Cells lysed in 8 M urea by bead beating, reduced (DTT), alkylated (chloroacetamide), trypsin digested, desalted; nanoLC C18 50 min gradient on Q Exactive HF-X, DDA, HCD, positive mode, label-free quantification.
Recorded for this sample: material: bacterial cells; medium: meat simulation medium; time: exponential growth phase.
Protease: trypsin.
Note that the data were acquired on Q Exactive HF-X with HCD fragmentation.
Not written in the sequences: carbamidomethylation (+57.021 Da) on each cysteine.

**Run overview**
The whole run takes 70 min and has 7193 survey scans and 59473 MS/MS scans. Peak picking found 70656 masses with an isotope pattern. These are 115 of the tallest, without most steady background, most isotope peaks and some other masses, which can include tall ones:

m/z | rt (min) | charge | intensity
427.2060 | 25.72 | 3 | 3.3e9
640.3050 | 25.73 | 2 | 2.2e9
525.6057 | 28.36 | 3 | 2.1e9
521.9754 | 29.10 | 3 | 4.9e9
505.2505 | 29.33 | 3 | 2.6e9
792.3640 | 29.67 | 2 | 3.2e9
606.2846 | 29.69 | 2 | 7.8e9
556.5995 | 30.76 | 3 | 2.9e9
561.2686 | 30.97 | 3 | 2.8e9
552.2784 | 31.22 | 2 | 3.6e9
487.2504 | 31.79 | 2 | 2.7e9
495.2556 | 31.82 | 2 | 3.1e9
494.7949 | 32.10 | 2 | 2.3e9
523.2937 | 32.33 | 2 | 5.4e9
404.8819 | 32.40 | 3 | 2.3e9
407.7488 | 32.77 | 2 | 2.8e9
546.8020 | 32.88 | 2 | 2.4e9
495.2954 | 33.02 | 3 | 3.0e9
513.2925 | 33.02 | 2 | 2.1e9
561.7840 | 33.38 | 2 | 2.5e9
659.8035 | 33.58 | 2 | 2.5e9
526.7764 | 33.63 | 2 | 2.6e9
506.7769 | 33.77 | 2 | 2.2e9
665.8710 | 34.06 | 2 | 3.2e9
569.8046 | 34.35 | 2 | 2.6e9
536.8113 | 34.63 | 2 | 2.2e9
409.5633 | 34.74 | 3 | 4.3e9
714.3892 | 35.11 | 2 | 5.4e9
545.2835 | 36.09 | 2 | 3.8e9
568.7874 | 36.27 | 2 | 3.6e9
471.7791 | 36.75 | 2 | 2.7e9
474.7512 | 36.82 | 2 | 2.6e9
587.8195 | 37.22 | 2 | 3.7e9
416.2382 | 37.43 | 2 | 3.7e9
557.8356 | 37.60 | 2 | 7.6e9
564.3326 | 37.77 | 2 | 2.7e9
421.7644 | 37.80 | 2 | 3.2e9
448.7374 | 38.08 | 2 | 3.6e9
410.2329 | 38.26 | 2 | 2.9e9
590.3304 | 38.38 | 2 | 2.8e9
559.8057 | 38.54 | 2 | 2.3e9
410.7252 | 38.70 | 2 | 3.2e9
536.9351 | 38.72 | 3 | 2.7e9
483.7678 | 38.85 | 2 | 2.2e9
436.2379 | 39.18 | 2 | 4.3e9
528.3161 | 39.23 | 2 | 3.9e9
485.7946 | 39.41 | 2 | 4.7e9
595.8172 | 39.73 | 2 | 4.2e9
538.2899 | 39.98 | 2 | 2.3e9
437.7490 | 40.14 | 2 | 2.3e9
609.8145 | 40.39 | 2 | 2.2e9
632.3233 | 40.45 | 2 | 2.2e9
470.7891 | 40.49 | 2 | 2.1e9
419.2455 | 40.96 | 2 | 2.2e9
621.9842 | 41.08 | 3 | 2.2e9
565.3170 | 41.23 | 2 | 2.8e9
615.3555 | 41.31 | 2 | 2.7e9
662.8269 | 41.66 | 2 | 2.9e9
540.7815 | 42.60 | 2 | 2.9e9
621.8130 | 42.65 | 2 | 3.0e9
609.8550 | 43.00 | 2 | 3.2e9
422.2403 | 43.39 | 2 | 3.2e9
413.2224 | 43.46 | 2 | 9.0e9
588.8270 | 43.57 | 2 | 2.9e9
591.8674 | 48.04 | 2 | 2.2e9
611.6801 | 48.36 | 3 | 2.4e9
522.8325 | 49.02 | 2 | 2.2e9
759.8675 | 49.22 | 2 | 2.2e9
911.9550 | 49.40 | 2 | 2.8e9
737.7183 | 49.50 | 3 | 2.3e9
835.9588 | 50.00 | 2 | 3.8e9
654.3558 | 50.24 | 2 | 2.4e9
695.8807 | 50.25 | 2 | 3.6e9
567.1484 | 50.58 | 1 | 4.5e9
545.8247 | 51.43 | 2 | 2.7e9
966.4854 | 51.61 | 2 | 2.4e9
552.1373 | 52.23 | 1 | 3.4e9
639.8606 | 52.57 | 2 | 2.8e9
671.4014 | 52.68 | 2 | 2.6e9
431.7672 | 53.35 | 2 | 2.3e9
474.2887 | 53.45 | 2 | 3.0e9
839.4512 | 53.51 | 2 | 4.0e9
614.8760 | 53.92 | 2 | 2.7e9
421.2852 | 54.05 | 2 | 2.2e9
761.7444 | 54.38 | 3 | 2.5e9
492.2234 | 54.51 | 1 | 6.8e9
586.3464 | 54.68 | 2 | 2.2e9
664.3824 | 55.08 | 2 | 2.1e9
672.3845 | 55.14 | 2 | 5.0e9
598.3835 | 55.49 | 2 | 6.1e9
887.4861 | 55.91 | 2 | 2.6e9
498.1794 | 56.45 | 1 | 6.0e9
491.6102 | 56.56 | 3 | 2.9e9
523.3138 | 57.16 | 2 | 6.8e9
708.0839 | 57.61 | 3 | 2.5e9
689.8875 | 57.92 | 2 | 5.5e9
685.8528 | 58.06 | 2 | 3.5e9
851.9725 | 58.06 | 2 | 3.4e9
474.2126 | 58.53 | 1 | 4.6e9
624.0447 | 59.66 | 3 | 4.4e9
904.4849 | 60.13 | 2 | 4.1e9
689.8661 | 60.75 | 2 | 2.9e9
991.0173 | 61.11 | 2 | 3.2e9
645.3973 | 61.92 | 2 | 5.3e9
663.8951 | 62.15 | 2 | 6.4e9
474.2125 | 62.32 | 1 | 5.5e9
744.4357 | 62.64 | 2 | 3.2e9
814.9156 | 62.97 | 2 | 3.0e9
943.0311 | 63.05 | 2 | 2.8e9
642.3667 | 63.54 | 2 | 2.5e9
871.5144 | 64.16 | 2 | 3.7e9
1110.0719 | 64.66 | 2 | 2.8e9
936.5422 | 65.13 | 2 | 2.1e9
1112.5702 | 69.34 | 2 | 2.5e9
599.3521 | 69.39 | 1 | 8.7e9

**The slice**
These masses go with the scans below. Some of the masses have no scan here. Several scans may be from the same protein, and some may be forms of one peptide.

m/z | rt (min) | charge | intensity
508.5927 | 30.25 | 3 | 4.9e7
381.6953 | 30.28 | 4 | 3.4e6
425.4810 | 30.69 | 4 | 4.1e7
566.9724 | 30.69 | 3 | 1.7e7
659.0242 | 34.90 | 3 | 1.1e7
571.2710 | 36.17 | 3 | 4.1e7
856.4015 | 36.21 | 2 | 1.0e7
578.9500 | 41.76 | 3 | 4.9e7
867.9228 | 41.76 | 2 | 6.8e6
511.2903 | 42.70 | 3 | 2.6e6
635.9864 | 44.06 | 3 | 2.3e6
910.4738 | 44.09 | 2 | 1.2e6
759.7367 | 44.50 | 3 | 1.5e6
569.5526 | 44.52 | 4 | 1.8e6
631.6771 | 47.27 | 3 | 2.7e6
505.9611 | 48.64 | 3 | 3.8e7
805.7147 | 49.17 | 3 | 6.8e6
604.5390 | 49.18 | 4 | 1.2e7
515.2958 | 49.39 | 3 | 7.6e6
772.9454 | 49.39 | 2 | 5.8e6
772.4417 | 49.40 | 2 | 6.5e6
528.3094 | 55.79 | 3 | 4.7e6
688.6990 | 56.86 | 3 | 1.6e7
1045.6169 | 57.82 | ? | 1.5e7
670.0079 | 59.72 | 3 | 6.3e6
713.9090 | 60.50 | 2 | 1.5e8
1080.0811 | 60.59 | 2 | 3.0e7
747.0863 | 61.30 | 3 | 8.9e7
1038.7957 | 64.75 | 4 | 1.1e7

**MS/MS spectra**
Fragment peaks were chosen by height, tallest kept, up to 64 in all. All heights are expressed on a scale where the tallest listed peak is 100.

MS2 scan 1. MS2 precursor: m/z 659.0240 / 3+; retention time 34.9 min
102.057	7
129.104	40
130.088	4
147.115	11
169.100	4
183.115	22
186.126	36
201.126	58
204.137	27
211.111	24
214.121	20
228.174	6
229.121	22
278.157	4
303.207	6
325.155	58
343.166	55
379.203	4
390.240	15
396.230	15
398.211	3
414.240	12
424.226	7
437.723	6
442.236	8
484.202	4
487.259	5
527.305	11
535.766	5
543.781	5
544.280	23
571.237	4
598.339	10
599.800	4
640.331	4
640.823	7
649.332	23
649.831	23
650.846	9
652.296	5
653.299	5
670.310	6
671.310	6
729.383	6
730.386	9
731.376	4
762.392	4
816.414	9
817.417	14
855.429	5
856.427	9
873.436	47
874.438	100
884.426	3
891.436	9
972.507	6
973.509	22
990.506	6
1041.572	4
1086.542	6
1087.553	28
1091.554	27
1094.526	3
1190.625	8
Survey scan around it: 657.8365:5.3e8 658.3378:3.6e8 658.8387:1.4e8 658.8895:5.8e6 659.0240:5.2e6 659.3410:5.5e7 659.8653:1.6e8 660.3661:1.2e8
Putative peptide: unknown

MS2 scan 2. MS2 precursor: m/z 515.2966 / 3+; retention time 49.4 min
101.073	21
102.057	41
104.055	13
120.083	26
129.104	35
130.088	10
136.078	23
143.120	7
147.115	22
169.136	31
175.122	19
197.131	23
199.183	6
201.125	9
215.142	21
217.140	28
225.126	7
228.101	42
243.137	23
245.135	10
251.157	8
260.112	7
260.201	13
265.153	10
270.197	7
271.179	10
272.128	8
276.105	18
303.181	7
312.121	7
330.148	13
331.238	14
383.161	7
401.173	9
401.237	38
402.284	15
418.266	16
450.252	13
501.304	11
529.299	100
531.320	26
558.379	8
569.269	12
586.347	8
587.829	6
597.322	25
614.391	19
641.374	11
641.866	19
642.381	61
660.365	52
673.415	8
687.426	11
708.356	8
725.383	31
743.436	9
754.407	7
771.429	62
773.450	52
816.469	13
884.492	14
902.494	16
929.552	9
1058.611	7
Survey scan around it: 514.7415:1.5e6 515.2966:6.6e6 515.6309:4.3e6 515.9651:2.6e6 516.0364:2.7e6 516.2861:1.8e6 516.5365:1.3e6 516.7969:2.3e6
Putative peptide: RLMQLEIEEAALK
Match probability: 99%
Runners-up: none
Peak identities:
y1 +K: 147.115
y2 +L: 260.201
y3 +A: 331.238
y5 +EA: 531.320
y6 +E: 660.365
y7 +I: 773.450
y8 +E: 902.494
b2 +RL: 270.197
b3 +M: 401.237
b3²⁺: 201.125
b4 +Q: 529.299
b4²⁺: 265.153
b5 +L: 642.381
b6 +E: 771.429
y1-H2O: 129.104
y1-NH3: 130.088
b6-NH3: 754.407
a4: 501.304
a5: 614.391
a6: 743.436
int. LE-CO: 215.142
int. LM-CO: 217.140
int. LE-H2O: 225.126
int. LE: 243.137
int. LM: 245.135
int. MQ: 260.112
int. EAA: 272.128
int. EEAA: 401.173
imm Q: 101.073
imm E: 102.057
imm M: 104.055

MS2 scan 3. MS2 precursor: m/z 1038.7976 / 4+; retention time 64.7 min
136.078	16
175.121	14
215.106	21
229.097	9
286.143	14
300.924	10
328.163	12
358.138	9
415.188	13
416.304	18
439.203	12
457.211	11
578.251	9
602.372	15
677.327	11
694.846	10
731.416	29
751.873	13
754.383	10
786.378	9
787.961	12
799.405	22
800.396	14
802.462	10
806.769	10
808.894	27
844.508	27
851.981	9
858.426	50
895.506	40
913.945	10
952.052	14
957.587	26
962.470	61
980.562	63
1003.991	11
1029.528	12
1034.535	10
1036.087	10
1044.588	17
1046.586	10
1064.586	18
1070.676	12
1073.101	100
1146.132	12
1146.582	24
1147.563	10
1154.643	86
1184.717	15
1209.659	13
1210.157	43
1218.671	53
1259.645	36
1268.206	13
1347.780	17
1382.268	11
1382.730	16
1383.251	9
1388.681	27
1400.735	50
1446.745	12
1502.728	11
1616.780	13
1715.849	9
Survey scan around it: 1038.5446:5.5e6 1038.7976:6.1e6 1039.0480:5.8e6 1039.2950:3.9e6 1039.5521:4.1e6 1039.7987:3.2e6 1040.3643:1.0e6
Putative peptide: VDAELDRYPSIEGGNVQYGQGLSQNLYNLLIEADKIR via the M+1 peak
Match probability: 99%
Runners-up: none
Peak identities:
y1 +R: 175.121
y3 +KI: 416.304
y5 +AD: 602.372
y6 +E: 731.416
y7 +I: 844.508
y8 +L: 957.587
y9 +L: 1070.676
y10 +N: 1184.717
y11 +Y: 1347.780
y13²⁺ +NL: 787.961
y14²⁺ +Q: 851.981
y15²⁺ +S: 895.506
y16²⁺ +L: 952.052
y17²⁺ +G: 980.562
y18²⁺ +Q: 1044.588
y19²⁺ +G: 1073.101
y20²⁺ +Y: 1154.643
y21²⁺ +Q: 1218.671
y22²⁺ +V: 1268.206
b2 +VD: 215.106
b3 +A: 286.143
b4 +E: 415.188
b7 +LDR: 799.405
b8 +Y: 962.470
b11 +PSI: 1259.645
b12 +E: 1388.681
b12²⁺: 694.846
b14 +GG: 1502.728
b14²⁺: 751.873
b15 +N: 1616.780
b15²⁺: 808.894
b16 +V: 1715.849
b16²⁺: 858.426
b18²⁺ +QY: 1003.991
y18-NH3²⁺: 1036.087
y19-NH3²⁺: 1064.586
y20-NH3²⁺: 1146.132
y21-H2O²⁺: 1209.659
y21-NH3²⁺: 1210.157
b17-NH3²⁺: 913.945
int. GGN: 229.097
int. EGGN: 358.138
imm Y: 136.078

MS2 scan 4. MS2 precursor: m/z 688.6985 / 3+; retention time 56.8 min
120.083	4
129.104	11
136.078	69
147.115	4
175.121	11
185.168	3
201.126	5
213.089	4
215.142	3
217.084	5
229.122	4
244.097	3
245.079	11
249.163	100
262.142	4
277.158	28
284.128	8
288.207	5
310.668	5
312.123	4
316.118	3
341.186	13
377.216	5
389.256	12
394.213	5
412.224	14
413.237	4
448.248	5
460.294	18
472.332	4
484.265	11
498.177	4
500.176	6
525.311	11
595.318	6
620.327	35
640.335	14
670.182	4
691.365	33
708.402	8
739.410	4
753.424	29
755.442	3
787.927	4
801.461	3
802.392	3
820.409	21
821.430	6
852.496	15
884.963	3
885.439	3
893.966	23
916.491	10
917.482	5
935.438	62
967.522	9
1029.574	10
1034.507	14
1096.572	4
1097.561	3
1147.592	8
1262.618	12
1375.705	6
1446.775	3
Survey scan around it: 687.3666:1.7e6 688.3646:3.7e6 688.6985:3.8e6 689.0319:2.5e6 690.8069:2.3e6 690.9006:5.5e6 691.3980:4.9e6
Putative peptide: YLPDKAIDLVDEACATIR via the M+1 peak
Match probability: 99%
Runners-up: none
Peak identities:
y1 +R: 175.121
y2 +I: 288.207
y3 +T: 389.256
y4 +A: 460.294
y5 +C: 620.327
y5²⁺: 310.668
y6 +A: 691.365
y7 +E: 820.409
y8 +D: 935.438
y9 +V: 1034.507
y10 +L: 1147.592
y11 +D: 1262.618
y12 +I: 1375.705
y14²⁺ +KA: 787.927
y16²⁺ +PD: 893.966
b2 +YL: 277.158
b7: 801.461
b8 +D: 916.491
b9 +L: 1029.574
b14²⁺: 802.392
y16-H2O²⁺: 884.963
a2: 249.163
int. ID-CO: 201.126
int. PD: 213.089
int. TI: 215.142
int. DE-CO: 217.084
int. ID: 229.122
int. DE: 245.079
int. DEA: 316.118
int. PDK: 341.186
int. PDKA: 412.224
int. PDKAI: 525.311
int. PDKAID: 640.335
imm Y: 136.078

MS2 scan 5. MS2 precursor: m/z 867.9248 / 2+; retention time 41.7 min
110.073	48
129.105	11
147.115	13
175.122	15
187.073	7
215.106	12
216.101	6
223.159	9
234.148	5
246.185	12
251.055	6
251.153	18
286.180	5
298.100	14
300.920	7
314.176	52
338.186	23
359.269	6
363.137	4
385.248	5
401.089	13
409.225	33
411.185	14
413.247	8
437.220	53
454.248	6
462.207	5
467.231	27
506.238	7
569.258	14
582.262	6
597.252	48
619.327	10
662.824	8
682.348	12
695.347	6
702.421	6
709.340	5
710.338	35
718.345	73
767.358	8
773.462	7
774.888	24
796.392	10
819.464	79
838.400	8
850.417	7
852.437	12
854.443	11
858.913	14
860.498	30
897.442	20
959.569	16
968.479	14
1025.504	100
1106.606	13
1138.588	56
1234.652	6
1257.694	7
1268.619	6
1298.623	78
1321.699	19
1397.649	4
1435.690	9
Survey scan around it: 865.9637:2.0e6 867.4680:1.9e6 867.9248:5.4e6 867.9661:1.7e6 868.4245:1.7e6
Putative peptide: GELHCIGATTLDEYR
Match probability: 99%
Runners-up: none
Peak identities:
y1 +R: 175.122
y2 +Y: 338.186
y3 +E: 467.231
y4 +D: 582.262
y5 +L: 695.347
y6 +T: 796.392
y7 +T: 897.442
y8 +A: 968.479
y9 +G: 1025.504
y10 +I: 1138.588
y11 +C: 1298.623
y12 +H: 1435.690
y12²⁺: 718.345
y13²⁺ +L: 774.888
b2 +GE: 187.073
b4 +LH: 437.220
b5 +C: 597.252
b6 +I: 710.338
b7 +G: 767.358
b8 +A: 838.400
b12: 1268.619
b13 +E: 1397.649
y12-H2O²⁺: 709.340
a4: 409.225
a5: 569.258
a6: 682.348
parent-H2O²⁺: 858.913
int. LH-CO: 223.159
int. LH: 251.153
int. HC: 298.100
int. LHC: 411.185
imm H: 110.073

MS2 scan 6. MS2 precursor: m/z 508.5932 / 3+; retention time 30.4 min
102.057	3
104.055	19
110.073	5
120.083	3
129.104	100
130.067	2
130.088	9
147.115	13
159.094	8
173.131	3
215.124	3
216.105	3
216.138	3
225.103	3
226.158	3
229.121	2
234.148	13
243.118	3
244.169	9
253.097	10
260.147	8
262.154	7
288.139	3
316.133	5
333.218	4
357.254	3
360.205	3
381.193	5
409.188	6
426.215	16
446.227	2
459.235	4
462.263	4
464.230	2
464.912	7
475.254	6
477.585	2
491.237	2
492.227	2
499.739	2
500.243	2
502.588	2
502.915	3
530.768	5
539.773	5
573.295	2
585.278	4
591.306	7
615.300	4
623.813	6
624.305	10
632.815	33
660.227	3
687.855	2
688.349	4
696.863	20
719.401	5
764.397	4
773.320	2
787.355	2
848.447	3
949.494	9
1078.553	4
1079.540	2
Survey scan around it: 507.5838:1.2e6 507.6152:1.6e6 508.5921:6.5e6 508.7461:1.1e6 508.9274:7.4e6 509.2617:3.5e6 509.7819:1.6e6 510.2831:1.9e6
Putative peptide: MKWETEKEEVSK
Match probability: 99%
Runners-up: none
Peak identities:
y1 +K: 147.115
y2 +S: 234.148
y3 +V: 333.218
y4 +E: 462.263
y5 +E: 591.306
y6 +K: 719.401
y6²⁺: 360.205
y7 +E: 848.447
y8 +T: 949.494
y8²⁺: 475.254
y9²⁺ +E: 539.773
y10²⁺ +W: 632.815
y11²⁺ +K: 696.863
y11³⁺: 464.912
b2 +MK: 260.147
b3 +W: 446.227
b4²⁺ +E: 288.139
y1-H2O: 129.104
y1-NH3: 130.088
y2-H2O: 216.138
y5-H2O: 573.295
y9-H2O²⁺: 530.768
y10-H2O²⁺: 623.813
y10-NH3²⁺: 624.305
y11-H2O²⁺: 687.855
y11-NH3²⁺: 688.349
b2-NH3: 243.118
b6-H2O: 787.355
parent-H2O³⁺: 502.588
parent-NH3³⁺: 502.915
int. EV: 229.121
int. WE: 316.133
imm E: 102.057
imm M: 104.055
imm W: 159.094

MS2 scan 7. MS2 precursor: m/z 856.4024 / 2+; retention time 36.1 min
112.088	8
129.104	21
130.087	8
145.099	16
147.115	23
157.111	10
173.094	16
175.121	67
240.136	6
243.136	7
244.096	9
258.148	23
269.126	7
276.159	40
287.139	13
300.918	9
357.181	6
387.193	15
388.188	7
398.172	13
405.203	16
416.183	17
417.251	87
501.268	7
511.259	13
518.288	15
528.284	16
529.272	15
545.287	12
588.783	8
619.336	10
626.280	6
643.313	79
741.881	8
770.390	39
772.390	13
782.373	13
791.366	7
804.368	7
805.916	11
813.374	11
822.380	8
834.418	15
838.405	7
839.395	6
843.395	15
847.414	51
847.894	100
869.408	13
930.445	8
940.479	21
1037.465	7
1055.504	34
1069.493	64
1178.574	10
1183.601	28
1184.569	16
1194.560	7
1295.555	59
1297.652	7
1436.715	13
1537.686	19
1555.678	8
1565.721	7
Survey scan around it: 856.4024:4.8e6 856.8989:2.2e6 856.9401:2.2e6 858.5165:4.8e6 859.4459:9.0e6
Putative peptide: RELEDAESSYDLER
Match probability: 99%
Runners-up: none
Peak identities:
y1 +R: 175.121
y3 +LE: 417.251
y6 +SYD: 782.373
y7 +S: 869.408
y9 +AE: 1069.493
b4: 528.284
b5 +D: 643.313
b7 +AE: 843.395
b11: 1295.555
b13 +LE: 1537.686
y1-H2O: 157.111
y2-NH3: 287.139
b2-NH3: 269.126
b4-NH3: 511.259
b5-NH3: 626.280
parent-NH3²⁺: 847.894
int. EL: 243.136
imm R-NH3: 112.088
Probable co-eluting peptide: TAGGELKDGTYTLEEK, charge 2, m/z 856.43; its peaks: y1 147.115, b2 173.094, y2 276.159, y3 405.203, b5 416.183, y4 518.288, b6 529.272, y5 619.336, b8 772.390, y8 940.479, y9 1055.504, y10 1183.601, b14 1436.715

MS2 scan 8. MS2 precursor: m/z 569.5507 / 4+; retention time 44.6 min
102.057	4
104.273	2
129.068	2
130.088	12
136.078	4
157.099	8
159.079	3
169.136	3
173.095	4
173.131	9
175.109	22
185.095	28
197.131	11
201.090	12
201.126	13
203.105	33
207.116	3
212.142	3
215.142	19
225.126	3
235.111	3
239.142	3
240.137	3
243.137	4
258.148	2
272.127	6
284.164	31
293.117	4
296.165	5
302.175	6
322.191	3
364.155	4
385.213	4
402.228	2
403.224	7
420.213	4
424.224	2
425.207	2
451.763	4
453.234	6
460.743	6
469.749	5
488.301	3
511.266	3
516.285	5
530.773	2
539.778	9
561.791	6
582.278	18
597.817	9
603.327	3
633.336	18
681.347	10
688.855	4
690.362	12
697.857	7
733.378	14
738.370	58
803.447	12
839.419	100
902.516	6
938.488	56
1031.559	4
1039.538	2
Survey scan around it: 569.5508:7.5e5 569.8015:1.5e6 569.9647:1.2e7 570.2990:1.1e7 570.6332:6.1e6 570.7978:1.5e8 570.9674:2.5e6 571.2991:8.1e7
Putative peptide: unknown

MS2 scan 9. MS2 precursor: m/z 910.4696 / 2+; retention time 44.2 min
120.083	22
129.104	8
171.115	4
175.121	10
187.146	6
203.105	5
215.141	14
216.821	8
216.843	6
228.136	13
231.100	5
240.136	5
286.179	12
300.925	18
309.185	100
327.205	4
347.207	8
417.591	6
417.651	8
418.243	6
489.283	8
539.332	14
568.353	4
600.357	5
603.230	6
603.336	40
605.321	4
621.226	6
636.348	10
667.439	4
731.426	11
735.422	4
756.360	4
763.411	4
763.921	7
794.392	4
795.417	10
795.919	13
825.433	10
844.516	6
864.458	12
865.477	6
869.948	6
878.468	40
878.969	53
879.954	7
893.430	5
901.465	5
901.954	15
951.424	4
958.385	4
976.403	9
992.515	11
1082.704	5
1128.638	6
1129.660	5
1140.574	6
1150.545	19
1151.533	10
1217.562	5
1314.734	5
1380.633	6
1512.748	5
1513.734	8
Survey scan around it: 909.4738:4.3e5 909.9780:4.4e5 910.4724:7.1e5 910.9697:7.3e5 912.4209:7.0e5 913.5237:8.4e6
Putative peptide: TEGSMDAGNLLKPM[+15.9949]LAR
Match probability: 99%
Runners-up: none
Peak identities:
y1 +R: 175.121
y5: 603.336
y6 +K: 731.426
y7 +L: 844.516
y11²⁺: 600.357
y12 +D: 1314.734
y15²⁺ +GSM: 795.417
b2 +TE: 231.100
b6: 621.226
b10: 976.403
y5-CH4SO: 539.332
y11-CH4SO²⁺: 568.353
a2: 203.105
parent-CH4SO²⁺: 878.468
parent-H2O²⁺: 901.465
parent-NH3²⁺: 901.954
y15²⁺ M+1: 795.919
parent-CH4SO²⁺ M+1: 878.969

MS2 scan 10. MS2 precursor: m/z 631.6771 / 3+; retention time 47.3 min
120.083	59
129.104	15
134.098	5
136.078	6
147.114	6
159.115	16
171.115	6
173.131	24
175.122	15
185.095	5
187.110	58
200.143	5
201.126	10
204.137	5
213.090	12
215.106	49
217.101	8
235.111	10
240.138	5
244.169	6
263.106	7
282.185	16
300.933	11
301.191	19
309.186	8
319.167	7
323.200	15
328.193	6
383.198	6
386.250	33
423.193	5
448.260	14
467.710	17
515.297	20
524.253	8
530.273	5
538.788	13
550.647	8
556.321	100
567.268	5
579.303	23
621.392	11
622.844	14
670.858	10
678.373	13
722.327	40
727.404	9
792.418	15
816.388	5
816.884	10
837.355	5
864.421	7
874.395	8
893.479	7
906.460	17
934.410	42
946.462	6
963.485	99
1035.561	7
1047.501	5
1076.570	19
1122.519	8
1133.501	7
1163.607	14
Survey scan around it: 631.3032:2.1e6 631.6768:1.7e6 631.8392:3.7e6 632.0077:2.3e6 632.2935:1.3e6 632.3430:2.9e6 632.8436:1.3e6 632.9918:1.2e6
Putative peptide: [-17.0265]-QDPVIGRDEEIRDVIR
Match probability: 90%
Runners-up: none
Peak identities:
y1 +R: 175.122
y6²⁺: 386.250
y8²⁺ +EE: 515.297
y14³⁺: 556.321
b4: 423.193
b8: 864.421
b10 +EE: 1122.519
y11-NH3²⁺: 670.858
y12-NH3²⁺: 727.404
Probable co-eluting peptide: VSIGNNVMFGPK, charge 2, m/z 631.84; its peaks: y1 147.114, b2 187.110, y2 244.169, y3 301.191, y4 448.260, y5 579.303, y6 678.373, y7 792.418, y8 906.460, y9 963.485, y10 1076.570, y11 1163.607

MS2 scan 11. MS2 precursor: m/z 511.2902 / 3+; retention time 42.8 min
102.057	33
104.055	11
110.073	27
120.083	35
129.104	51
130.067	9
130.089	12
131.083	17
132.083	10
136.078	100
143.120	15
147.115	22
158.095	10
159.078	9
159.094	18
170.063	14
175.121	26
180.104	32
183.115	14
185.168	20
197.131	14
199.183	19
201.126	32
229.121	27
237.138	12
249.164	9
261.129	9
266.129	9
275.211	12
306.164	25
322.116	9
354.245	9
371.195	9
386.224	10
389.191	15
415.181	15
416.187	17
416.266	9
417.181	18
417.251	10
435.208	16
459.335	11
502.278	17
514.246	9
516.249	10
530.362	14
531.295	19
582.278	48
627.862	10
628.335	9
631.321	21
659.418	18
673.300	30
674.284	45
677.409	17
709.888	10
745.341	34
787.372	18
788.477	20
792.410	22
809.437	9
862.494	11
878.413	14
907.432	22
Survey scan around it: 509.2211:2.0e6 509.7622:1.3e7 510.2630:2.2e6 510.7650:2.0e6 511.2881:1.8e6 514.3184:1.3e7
Putative peptide: LM[+15.9949]QLEIEEAALKK
Match probability: 90%
Runners-up: none
Peak identities:
y1 +K: 147.115
y2 +K: 275.211
y4 +AL: 459.335
y6 +EA: 659.418
y12²⁺: 709.888
b2 +LM[+15.9949]: 261.129
b3 +Q: 389.191
b4 +L: 502.278
b5 +E: 631.321
y1-H2O: 129.104
y1-NH3: 130.089
y7-NH3²⁺: 386.224
y11-NH3²⁺: 627.862
b2-CH4SO: 197.131
imm E: 102.057
imm M: 104.055

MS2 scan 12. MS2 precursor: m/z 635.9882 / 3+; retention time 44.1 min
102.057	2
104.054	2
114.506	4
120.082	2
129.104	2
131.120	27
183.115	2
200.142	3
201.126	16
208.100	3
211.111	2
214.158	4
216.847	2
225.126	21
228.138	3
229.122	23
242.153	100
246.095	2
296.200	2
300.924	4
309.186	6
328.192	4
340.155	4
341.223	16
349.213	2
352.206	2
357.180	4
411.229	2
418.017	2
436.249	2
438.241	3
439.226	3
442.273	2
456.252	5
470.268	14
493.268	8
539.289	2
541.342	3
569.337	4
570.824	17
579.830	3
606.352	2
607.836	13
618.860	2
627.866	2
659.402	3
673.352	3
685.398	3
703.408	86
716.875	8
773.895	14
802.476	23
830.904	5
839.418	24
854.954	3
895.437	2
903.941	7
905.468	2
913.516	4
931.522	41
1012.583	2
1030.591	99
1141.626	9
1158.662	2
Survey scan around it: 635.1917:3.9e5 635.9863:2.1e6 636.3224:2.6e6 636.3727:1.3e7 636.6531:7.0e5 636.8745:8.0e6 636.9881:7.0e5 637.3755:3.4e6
Putative peptide: VEMNSMPTELDQVTRR
Match probability: 90%
Runners-up: none
Peak identities:
y5: 659.402
y10²⁺: 607.836
y11²⁺ +M: 673.352
y12²⁺ +S: 716.875
y13²⁺ +N: 773.895
y14²⁺ +M: 839.418
y15²⁺ +E: 903.941
b2 +VE: 229.122
y14-NH3²⁺: 830.904
b2-H2O: 211.111
a2: 201.126
imm E: 102.057
imm M: 104.054
Probable co-eluting peptide: IQVEVPIGSTTK, charge 2, m/z 636.38; its peaks: b2 242.153, b3 341.223, y3 349.213, y4 436.249, b4 470.268, y5 493.268, b5 569.337, y6 606.352, y7 703.408, y8 802.476, y9 931.522, y10 1030.591

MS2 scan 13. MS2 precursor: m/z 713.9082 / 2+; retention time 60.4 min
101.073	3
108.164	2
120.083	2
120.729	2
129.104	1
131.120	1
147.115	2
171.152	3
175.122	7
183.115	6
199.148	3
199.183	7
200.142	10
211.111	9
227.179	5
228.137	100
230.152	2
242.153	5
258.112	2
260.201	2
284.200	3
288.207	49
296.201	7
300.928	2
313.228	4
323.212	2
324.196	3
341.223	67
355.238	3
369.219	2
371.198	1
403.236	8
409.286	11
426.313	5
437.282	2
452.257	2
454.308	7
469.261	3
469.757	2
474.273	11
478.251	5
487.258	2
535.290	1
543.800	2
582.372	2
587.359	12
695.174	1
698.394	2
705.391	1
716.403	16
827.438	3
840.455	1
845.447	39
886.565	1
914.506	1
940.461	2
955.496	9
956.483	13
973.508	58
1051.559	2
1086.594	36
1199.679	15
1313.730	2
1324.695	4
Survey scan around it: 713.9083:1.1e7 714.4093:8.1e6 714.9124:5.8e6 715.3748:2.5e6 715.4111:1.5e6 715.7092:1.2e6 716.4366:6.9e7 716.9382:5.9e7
Putative peptide: LNLLQEELADLR
Match probability: 99%
Runners-up: none
Peak identities:
y1 +R: 175.122
y2 +L: 288.207
y3 +D: 403.236
y4 +A: 474.273
y5 +L: 587.359
y6 +E: 716.403
y7 +E: 845.447
y8 +Q: 973.508
y8²⁺: 487.258
y9 +L: 1086.594
y9²⁺: 543.800
y10 +L: 1199.679
y11 +N: 1313.730
b2 +LN: 228.137
b3 +L: 341.223
b4 +L: 454.308
b5 +Q: 582.372
b7 +EE: 840.455
y6-H2O: 698.394
y7-H2O: 827.438
y8-H2O: 955.496
y8-NH3: 956.483
y8-H2O²⁺: 478.251
y9-NH3²⁺: 535.290
b2-NH3: 211.111
b3-H2O: 323.212
b3-NH3: 324.196
b4-NH3: 437.282
a2: 200.142
a3: 313.228
a4: 426.313
parent-NH3²⁺: 705.391
int. LL-CO: 199.183
int. LL: 227.179
int. LQ: 242.153
int. QE: 258.112
int. LLQ: 355.238
int. LQE: 371.198
imm Q: 101.073

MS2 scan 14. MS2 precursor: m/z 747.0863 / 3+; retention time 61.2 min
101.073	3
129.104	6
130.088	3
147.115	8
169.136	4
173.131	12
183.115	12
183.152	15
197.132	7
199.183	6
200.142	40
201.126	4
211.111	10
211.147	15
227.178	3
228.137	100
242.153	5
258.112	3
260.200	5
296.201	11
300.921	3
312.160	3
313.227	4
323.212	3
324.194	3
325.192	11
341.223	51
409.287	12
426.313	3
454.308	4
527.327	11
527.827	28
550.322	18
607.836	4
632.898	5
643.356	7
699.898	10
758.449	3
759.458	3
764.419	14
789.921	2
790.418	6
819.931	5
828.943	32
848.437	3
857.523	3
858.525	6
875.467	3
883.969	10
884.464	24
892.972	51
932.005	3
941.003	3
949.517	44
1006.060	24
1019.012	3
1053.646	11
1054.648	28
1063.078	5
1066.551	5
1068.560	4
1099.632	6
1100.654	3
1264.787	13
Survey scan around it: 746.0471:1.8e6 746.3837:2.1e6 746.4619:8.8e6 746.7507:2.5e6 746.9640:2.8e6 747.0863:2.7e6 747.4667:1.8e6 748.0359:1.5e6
Putative peptide: LNLLQEELADLREQANQLK via the M+1 peak
Match probability: 99%
Runners-up: none
Peak identities:
y1 +K: 147.115
y2 +L: 260.200
y9: 1099.632
y9²⁺: 550.322
y10²⁺ +D: 607.836
y11²⁺ +A: 643.356
y12²⁺ +L: 699.898
y13²⁺ +E: 764.419
y14²⁺ +E: 828.943
y15²⁺ +Q: 892.972
y16²⁺ +L: 949.517
y17²⁺ +L: 1006.060
y18²⁺ +N: 1063.078
b2 +LN: 228.137
b3 +L: 341.223
b4 +L: 454.308
y1-H2O: 129.104
y1-NH3: 130.088
y14-H2O²⁺: 819.931
y15-H2O²⁺: 883.969
y15-NH3²⁺: 884.464
y16-NH3²⁺: 941.003
b2-NH3: 211.111
b3-H2O: 323.212
b3-NH3: 324.194
a2: 200.142
a3: 313.227
a4: 426.313
int. LL-CO: 199.183
int. LL: 227.178
int. LQ: 242.153
int. QE: 258.112
imm Q: 101.073

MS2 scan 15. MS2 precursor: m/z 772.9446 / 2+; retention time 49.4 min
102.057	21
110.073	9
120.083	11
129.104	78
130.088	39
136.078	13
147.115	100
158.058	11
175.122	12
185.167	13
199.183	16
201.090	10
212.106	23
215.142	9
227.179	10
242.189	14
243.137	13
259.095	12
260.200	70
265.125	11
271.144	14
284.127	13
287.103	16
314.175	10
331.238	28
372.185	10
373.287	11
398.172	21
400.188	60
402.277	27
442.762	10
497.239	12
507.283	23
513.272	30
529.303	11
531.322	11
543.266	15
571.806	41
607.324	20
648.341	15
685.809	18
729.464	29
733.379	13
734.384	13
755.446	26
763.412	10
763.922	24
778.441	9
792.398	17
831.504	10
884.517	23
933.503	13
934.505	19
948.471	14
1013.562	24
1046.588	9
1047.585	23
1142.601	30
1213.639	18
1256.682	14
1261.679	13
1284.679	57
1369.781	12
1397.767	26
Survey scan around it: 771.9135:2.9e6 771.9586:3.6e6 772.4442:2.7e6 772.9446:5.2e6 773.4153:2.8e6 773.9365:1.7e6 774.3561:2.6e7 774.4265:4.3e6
Putative peptide: RLMQLEIEEAALK via the M+1 peak
Match probability: 99%
Runners-up: none
Peak identities:
y1 +K: 147.115
y2 +L: 260.200
y3 +A: 331.238
y4 +A: 402.277
y5 +E: 531.322
b4: 529.303
b7 +LEI: 884.517
b7²⁺: 442.762
b8 +E: 1013.562
b8²⁺: 507.283
b9 +E: 1142.601
b9²⁺: 571.806
b10 +A: 1213.639
b10²⁺: 607.324
b11 +A: 1284.679
b12 +L: 1397.767
y1-H2O: 129.104
y1-NH3: 130.088
y2-H2O: 242.189
y7-H2O: 755.446
y11-H2O: 1256.682
parent-NH3²⁺: 763.922
int. EA: 201.090
int. LE-CO: 215.142
int. LE: 243.137
int. EE: 259.095
imm E: 102.057

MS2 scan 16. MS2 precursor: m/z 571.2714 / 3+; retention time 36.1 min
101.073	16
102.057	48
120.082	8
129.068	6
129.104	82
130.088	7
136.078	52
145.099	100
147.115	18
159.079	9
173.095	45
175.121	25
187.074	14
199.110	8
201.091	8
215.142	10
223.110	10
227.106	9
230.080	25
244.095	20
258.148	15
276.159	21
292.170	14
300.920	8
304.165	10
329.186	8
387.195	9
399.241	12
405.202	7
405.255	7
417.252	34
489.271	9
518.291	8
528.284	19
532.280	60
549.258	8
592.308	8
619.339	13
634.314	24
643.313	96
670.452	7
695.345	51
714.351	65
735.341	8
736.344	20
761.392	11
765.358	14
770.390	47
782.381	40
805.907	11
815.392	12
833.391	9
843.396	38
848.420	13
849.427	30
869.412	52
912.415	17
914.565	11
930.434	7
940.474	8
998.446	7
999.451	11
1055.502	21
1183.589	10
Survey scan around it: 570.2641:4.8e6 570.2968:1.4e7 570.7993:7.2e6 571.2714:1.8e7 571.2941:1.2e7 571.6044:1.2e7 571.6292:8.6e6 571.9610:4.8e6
The same neutral mass as scan 7, at another charge and at about the same time. Shared peaks include scan 7's b4, b5, b7, y1, y3, y6 and y7.
Putative peptide: RELEDAESSYDLER
Match probability: 99%
Runners-up: none
Peak identities:
y1 +R: 175.121
y2 +E: 304.165
y3 +L: 417.252
y4 +D: 532.280
y5 +Y: 695.345
y6 +S: 782.381
y7 +S: 869.412
b3 +REL: 399.241
b4 +E: 528.284
b5 +D: 643.313
b6 +A: 714.351
b7 +E: 843.396
b8 +S: 930.434
y6-NH3: 765.358
b8-H2O: 912.415
b9-H2O: 999.451
int. DA-CO: 159.079
int. DA: 187.074
int. AE: 201.091
imm E: 102.057
imm Y: 136.078
Probable co-eluting peptide: TAGGELKDGTYTLEEK, charge 3, m/z 571.29; its peaks: y1 147.115, b2 173.095, y2 276.159, y3 405.202, y4 518.291, y5 619.339, y8 940.474, y9 1055.502

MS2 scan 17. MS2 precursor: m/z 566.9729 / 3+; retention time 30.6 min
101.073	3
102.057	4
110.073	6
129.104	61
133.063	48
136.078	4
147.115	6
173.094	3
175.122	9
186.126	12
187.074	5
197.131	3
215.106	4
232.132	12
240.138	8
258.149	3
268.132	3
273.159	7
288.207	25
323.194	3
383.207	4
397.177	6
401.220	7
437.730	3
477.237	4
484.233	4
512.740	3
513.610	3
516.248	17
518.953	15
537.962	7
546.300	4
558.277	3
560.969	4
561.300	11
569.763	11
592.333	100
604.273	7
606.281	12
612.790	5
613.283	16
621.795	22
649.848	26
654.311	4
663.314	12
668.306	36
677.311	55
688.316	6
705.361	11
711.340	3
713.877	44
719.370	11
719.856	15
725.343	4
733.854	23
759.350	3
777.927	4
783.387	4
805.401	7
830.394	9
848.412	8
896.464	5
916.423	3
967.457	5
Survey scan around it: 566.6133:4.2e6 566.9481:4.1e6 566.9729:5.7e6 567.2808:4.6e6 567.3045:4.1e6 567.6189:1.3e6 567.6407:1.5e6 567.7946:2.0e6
Putative peptide: SGKQDPVIGRDEEIR
Match probability: 99%
Runners-up: none
Peak identities:
y1 +R: 175.122
y2 +I: 288.207
y4 +EE: 546.300
y7²⁺ +GRD: 437.730
y10²⁺ +PVI: 592.333
y11²⁺ +D: 649.848
y12²⁺ +Q: 713.877
y13²⁺ +K: 777.927
y13³⁺: 518.953
y14³⁺ +G: 537.962
b3 +SGK: 273.159
b4 +Q: 401.220
b5 +D: 516.248
y12-NH3²⁺: 705.361
b4-H2O: 383.207
parent-H2O³⁺: 560.969
parent-NH3³⁺: 561.300
imm Q: 101.073
imm E: 102.057
Probable co-eluting peptide: EGVEIENESK, charge 2, m/z 567.28; its peaks: y1 147.115, b2 187.074, y4 477.237, y5 606.281, y6 719.370, y7 848.412

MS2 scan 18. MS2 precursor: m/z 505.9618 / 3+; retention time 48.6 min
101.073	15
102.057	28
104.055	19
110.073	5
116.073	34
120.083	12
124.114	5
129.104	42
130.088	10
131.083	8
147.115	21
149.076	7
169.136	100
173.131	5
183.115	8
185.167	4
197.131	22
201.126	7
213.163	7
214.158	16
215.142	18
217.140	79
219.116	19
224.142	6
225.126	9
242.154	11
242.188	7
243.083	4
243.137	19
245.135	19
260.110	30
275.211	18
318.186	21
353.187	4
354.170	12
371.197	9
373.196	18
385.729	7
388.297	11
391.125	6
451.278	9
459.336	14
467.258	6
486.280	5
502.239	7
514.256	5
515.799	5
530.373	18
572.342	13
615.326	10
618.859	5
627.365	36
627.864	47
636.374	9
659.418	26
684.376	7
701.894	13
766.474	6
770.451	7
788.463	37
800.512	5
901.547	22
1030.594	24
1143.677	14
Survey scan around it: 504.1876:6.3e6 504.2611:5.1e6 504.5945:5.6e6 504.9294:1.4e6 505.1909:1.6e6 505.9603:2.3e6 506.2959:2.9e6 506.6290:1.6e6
Compared with scan 11, this peptide measures about 15.99 Da lighter. Shared peaks include scan 11's y1, y2, y4 and y6. Shifted by that mass, divided by the ion's charge: that scan's b3 to 373.196, b5 to 615.326, y12²⁺ to 701.894.
Putative peptide: LMQLEIEEAALKK
Match probability: 99%
Runners-up: none
Peak identities:
y1 +K: 147.115
y2 +K: 275.211
y3 +L: 388.297
y4 +A: 459.336
y5 +A: 530.373
y6 +E: 659.418
y7 +E: 788.463
y8 +I: 901.547
y8²⁺: 451.278
y9 +E: 1030.594
y9²⁺: 515.799
y10 +L: 1143.677
y10²⁺: 572.342
y11²⁺ +Q: 636.374
y12²⁺ +M: 701.894
b2 +LM: 245.135
b3 +Q: 373.196
b4 +L: 486.280
b5 +E: 615.326
y1-H2O: 129.104
y1-NH3: 130.088
y7-H2O: 770.451
y7-H2O²⁺: 385.729
y11-H2O²⁺: 627.365
y11-NH3²⁺: 627.864
a2: 217.140
int. QL-CO: 214.158
int. LE-CO: 215.142
int. LE-H2O: 225.126
int. QL: 242.154
int. LK: 242.188
int. LE: 243.137
int. MQ: 260.110
int. QLE-H2O: 353.187
int. QLE: 371.197
int. MQLE: 502.239
imm Q: 101.073
imm E: 102.057
imm M: 104.055

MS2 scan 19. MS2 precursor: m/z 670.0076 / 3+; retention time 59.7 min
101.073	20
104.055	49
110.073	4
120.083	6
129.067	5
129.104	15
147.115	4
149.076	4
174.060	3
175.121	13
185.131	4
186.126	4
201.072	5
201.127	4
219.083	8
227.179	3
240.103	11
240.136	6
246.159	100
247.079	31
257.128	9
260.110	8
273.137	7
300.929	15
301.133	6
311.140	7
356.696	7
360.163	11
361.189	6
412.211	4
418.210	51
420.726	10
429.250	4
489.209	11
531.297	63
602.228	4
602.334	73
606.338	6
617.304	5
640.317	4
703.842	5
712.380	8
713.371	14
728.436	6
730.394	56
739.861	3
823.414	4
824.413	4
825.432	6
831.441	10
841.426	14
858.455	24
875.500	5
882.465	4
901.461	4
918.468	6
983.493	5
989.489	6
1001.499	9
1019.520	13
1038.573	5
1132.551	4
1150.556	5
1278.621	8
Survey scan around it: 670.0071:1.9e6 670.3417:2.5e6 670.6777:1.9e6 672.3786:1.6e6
Putative peptide: MDLEKLTSTMQQALGDAR
Match probability: 99%
Runners-up: none
Peak identities:
y1 +R: 175.121
y2 +A: 246.159
y3 +D: 361.189
y4 +G: 418.210
y5 +L: 531.297
y6 +A: 602.334
y8 +QQ: 858.455
y9 +M: 989.489
b2 +MD: 247.079
b3 +L: 360.163
b4 +E: 489.209
b5 +K: 617.304
b6 +L: 730.394
b7 +T: 831.441
b8 +S: 918.468
b9 +T: 1019.520
b10 +M: 1150.556
b11 +Q: 1278.621
b12²⁺ +Q: 703.842
b15²⁺ +ALG: 824.413
y7-NH3: 713.371
y8-NH3: 841.426
y8-H2O²⁺: 420.726
b6-H2O: 712.380
b6-H2O²⁺: 356.696
b9-H2O: 1001.499
b10-H2O: 1132.551
a2: 219.083
int. AL: 185.131
int. QQ: 257.128
int. MQ: 260.110
imm Q: 101.073
imm M: 104.055

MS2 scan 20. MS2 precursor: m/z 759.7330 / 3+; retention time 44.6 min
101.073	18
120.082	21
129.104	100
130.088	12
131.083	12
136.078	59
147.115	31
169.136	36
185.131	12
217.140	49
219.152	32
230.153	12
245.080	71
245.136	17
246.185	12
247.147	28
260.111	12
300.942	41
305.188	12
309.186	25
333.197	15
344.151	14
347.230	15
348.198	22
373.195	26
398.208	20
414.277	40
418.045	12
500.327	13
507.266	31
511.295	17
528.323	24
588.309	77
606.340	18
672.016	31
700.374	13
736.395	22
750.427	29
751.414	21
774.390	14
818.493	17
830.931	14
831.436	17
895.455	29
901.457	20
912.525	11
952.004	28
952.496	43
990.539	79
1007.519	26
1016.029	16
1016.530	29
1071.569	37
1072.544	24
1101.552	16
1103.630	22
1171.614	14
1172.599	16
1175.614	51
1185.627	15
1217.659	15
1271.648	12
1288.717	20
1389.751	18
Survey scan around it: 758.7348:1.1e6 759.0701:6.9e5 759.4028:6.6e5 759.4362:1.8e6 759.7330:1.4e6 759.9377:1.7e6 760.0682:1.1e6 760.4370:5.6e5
Putative peptide: LMQLEIEEAALKKENDDASK via the M+2 peak
Match probability: 90%
Runners-up: none
Peak identities:
y1 +K: 147.115
y3 +AS: 305.188
y14²⁺: 774.390
y15²⁺ +I: 830.931
y16²⁺ +E: 895.455
y17²⁺ +L: 952.004
y18²⁺ +Q: 1016.029
b2 +LM: 245.136
b3 +Q: 373.195
y1-H2O: 129.104
y1-NH3: 130.088
y9-H2O: 1016.530
y18-NH3²⁺: 1007.519
y19-H2O²⁺: 1072.544
a2: 217.140
imm Q: 101.073
y15²⁺ M+1: 831.436

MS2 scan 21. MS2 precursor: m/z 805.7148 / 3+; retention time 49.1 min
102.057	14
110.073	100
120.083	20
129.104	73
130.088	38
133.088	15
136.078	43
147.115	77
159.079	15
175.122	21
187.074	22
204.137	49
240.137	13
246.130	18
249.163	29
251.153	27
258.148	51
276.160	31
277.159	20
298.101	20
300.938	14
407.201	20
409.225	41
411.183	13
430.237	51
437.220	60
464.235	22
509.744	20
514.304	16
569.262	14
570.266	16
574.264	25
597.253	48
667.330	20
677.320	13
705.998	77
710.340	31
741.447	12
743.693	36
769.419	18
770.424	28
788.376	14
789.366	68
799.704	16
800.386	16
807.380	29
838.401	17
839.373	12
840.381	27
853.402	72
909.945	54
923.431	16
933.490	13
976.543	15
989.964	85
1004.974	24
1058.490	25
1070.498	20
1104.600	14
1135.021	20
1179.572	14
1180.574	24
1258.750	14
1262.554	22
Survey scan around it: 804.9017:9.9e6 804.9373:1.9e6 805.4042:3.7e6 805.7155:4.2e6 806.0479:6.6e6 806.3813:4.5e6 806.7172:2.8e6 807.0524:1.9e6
Relative to scan 5, this peptide measures about 680.29 Da heavier. Recurring here: that scan's b2, b4, b5, b6 and b8. Shifted by that mass, divided by the ion's charge: scan 5's y4 to 1262.554 (y9 here), y12²⁺ to 1058.490 (y17²⁺ here).
Putative peptide: GELHCIGATTLDEYREYMEK
Match probability: 99%
Runners-up: none
Peak identities:
y1 +K: 147.115
y2 +E: 276.160
y3 +M: 407.201
y4 +Y: 570.266
y7²⁺ +YRE: 509.744
y8²⁺ +E: 574.264
y9 +D: 1262.554
y12²⁺ +TTL: 789.366
y14²⁺ +GA: 853.402
y15²⁺ +I: 909.945
y16²⁺ +C: 989.964
y17²⁺ +H: 1058.490
y17³⁺: 705.998
y18³⁺ +L: 743.693
b2 +GE: 187.074
b4 +LH: 437.220
b5 +C: 597.253
b6 +I: 710.340
b8 +GA: 838.401
b16²⁺: 923.431
b17²⁺ +Y: 1004.974
b18²⁺ +M: 1070.498
b19²⁺ +E: 1135.021
y1-H2O: 129.104
y1-NH3: 130.088
y2-H2O: 258.148
a2: 159.079
a4: 409.225
a5: 569.262
parent-H2O³⁺: 799.704
int. LH: 251.153
int. HC: 298.101
imm E: 102.057
imm H: 110.073
imm Y: 136.078

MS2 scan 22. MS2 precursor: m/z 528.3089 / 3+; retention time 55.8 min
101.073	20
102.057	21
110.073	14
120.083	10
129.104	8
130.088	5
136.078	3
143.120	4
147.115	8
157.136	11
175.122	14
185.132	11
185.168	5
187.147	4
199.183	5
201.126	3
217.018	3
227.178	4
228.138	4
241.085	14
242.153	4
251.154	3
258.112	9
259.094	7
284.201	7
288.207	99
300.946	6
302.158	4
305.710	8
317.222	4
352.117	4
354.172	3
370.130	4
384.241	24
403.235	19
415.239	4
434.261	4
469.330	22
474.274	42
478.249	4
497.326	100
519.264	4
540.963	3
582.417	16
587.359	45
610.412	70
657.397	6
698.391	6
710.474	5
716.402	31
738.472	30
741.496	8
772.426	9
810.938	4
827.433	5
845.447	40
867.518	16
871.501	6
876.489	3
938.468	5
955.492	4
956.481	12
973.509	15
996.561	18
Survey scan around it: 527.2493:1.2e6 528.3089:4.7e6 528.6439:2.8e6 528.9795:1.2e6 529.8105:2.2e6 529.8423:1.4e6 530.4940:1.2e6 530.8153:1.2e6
Relative to scan 13, this peptide measures about 156.10 Da heavier. The peaks in common include that scan's y1, y2, y3, y4, y5, y6, y7 and y8. Shifted by that mass: scan 13's b2 to 384.241 (b3 here), b3 to 497.326 (b4 here), b4 to 610.412 (b5 here), b5 to 738.472 (b6 here), b7 to 996.561 (b8 here).
Putative peptide: RLNLLQEELADLR
Match probability: 99%
Runners-up: none
Peak identities:
y1 +R: 175.122
y2 +L: 288.207
y3 +D: 403.235
y4 +A: 474.274
y5 +L: 587.359
y6 +E: 716.402
y7 +E: 845.447
y8 +Q: 973.509
b3 +RLN: 384.241
b4 +L: 497.326
b5 +L: 610.412
b5²⁺: 305.710
b6 +Q: 738.472
b7 +E: 867.518
b7²⁺: 434.261
b8 +E: 996.561
y6-H2O: 698.391
y7-H2O: 827.433
y8-H2O: 955.492
y8-NH3: 956.481
y8-H2O²⁺: 478.249
a4: 469.330
a5: 582.417
a6: 710.474
int. LA-CO: 157.136
int. LA: 185.132
int. LL-CO: 199.183
int. LL: 227.178
int. LN: 228.138
int. EE-H2O: 241.085
int. LQ: 242.153
int. QE: 258.112
int. EE: 259.094
imm Q: 101.073
imm E: 102.057

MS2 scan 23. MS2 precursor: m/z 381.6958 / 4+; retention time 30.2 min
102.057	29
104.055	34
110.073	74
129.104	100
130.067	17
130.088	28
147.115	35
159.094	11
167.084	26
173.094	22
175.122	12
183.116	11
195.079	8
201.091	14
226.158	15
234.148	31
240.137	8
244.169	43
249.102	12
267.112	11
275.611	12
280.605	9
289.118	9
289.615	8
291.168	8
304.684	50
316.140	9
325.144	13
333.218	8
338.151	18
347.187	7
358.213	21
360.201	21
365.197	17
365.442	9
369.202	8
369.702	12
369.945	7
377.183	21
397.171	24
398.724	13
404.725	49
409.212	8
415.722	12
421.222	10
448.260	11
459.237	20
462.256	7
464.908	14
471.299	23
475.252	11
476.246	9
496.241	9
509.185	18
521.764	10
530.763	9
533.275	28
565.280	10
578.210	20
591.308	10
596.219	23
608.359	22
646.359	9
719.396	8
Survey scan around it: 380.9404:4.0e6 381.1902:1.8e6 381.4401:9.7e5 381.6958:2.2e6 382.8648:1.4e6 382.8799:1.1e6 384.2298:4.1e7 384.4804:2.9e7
Same neutral mass as scan 6, at another charge and at about the same time. Recurring here: scan 6's y2, y3, y4, y5, y6, y6²⁺, y8²⁺ and y11³⁺.
Putative peptide: MKWETEKEEVSK
Match probability: 99%
Runners-up: none
Peak identities:
y1 +K: 147.115
y2 +S: 234.148
y3 +V: 333.218
y4 +E: 462.256
y5 +E: 591.308
y6 +K: 719.396
y6²⁺: 360.201
y8²⁺ +TE: 475.252
y11³⁺ +KWE: 464.908
y1-H2O: 129.104
y1-NH3: 130.088
y7-H2O²⁺: 415.722
y9-H2O²⁺: 530.763
imm E: 102.057
imm M: 104.055
imm W: 159.094
Probable co-eluting peptide: VCHVIGVSDR, charge 3, m/z 381.20; its peaks: y1 175.122, y3 377.183, b3 397.171, b4 496.241, y5 533.275, y6 646.359

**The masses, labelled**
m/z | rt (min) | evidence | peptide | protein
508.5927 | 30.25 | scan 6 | MKWETEKEEVSK | clpB
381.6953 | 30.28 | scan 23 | MKWETEKEEVSK | clpB
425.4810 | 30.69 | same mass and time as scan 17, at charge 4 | SGKQDPVIGRDEEIR | clpB
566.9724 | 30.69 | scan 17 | SGKQDPVIGRDEEIR | clpB
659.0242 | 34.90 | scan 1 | not assigned | -
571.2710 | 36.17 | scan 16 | RELEDAESSYDLER | clpB
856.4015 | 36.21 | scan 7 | RELEDAESSYDLER | clpB
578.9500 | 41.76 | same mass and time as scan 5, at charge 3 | GELHCIGATTLDEYR | clpB
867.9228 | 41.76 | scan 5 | GELHCIGATTLDEYR | clpB
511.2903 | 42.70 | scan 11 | LM[+15.9949]QLEIEEAALKK | clpB
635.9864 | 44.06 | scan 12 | VEMNSMPTELDQVTRR | clpB
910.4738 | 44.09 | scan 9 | TEGSMDAGNLLKPM[+15.9949]LAR | clpB
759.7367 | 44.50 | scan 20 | LMQLEIEEAALKKENDDASK via the M+2 peak | clpB
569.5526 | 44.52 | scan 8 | not assigned | -
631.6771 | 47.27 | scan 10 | [-17.0265]-QDPVIGRDEEIRDVIR | clpB
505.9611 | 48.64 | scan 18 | LMQLEIEEAALKK | clpB
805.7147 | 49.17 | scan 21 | GELHCIGATTLDEYREYMEK | clpB
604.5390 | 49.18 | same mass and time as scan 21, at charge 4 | GELHCIGATTLDEYREYMEK | clpB
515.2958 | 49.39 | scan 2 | RLMQLEIEEAALK | clpB
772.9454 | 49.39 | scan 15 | RLMQLEIEEAALK via the M+1 peak | clpB
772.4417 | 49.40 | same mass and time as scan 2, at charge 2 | RLMQLEIEEAALK | clpB
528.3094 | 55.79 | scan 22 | RLNLLQEELADLR | clpB
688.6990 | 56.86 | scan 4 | YLPDKAIDLVDEACATIR via the M+1 peak | clpB
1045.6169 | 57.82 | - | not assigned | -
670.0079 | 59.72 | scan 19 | MDLEKLTSTMQQALGDAR | clpB
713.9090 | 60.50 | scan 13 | LNLLQEELADLR | clpB
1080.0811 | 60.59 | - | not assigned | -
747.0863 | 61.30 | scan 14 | LNLLQEELADLREQANQLK via the M+1 peak | clpB
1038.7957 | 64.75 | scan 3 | VDAELDRYPSIEGGNVQYGQGLSQNLYNLLIEADKIR via the M+1 peak | clpB

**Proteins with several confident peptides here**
- Scans 2, 3, 4, 5, 6, 7, 9, 10, 11, 12, 13, 14, 15, 16, 17, 18, 19, 20, 21, 22 and 23: 17 peptides of Chaperone protein ClpB (clpB, A0A5F0MCG8). These scans cover residues 1-18, 63-99, 176-194, 291-327, 387-440, 442-473 and 486-499 of its 877 residues.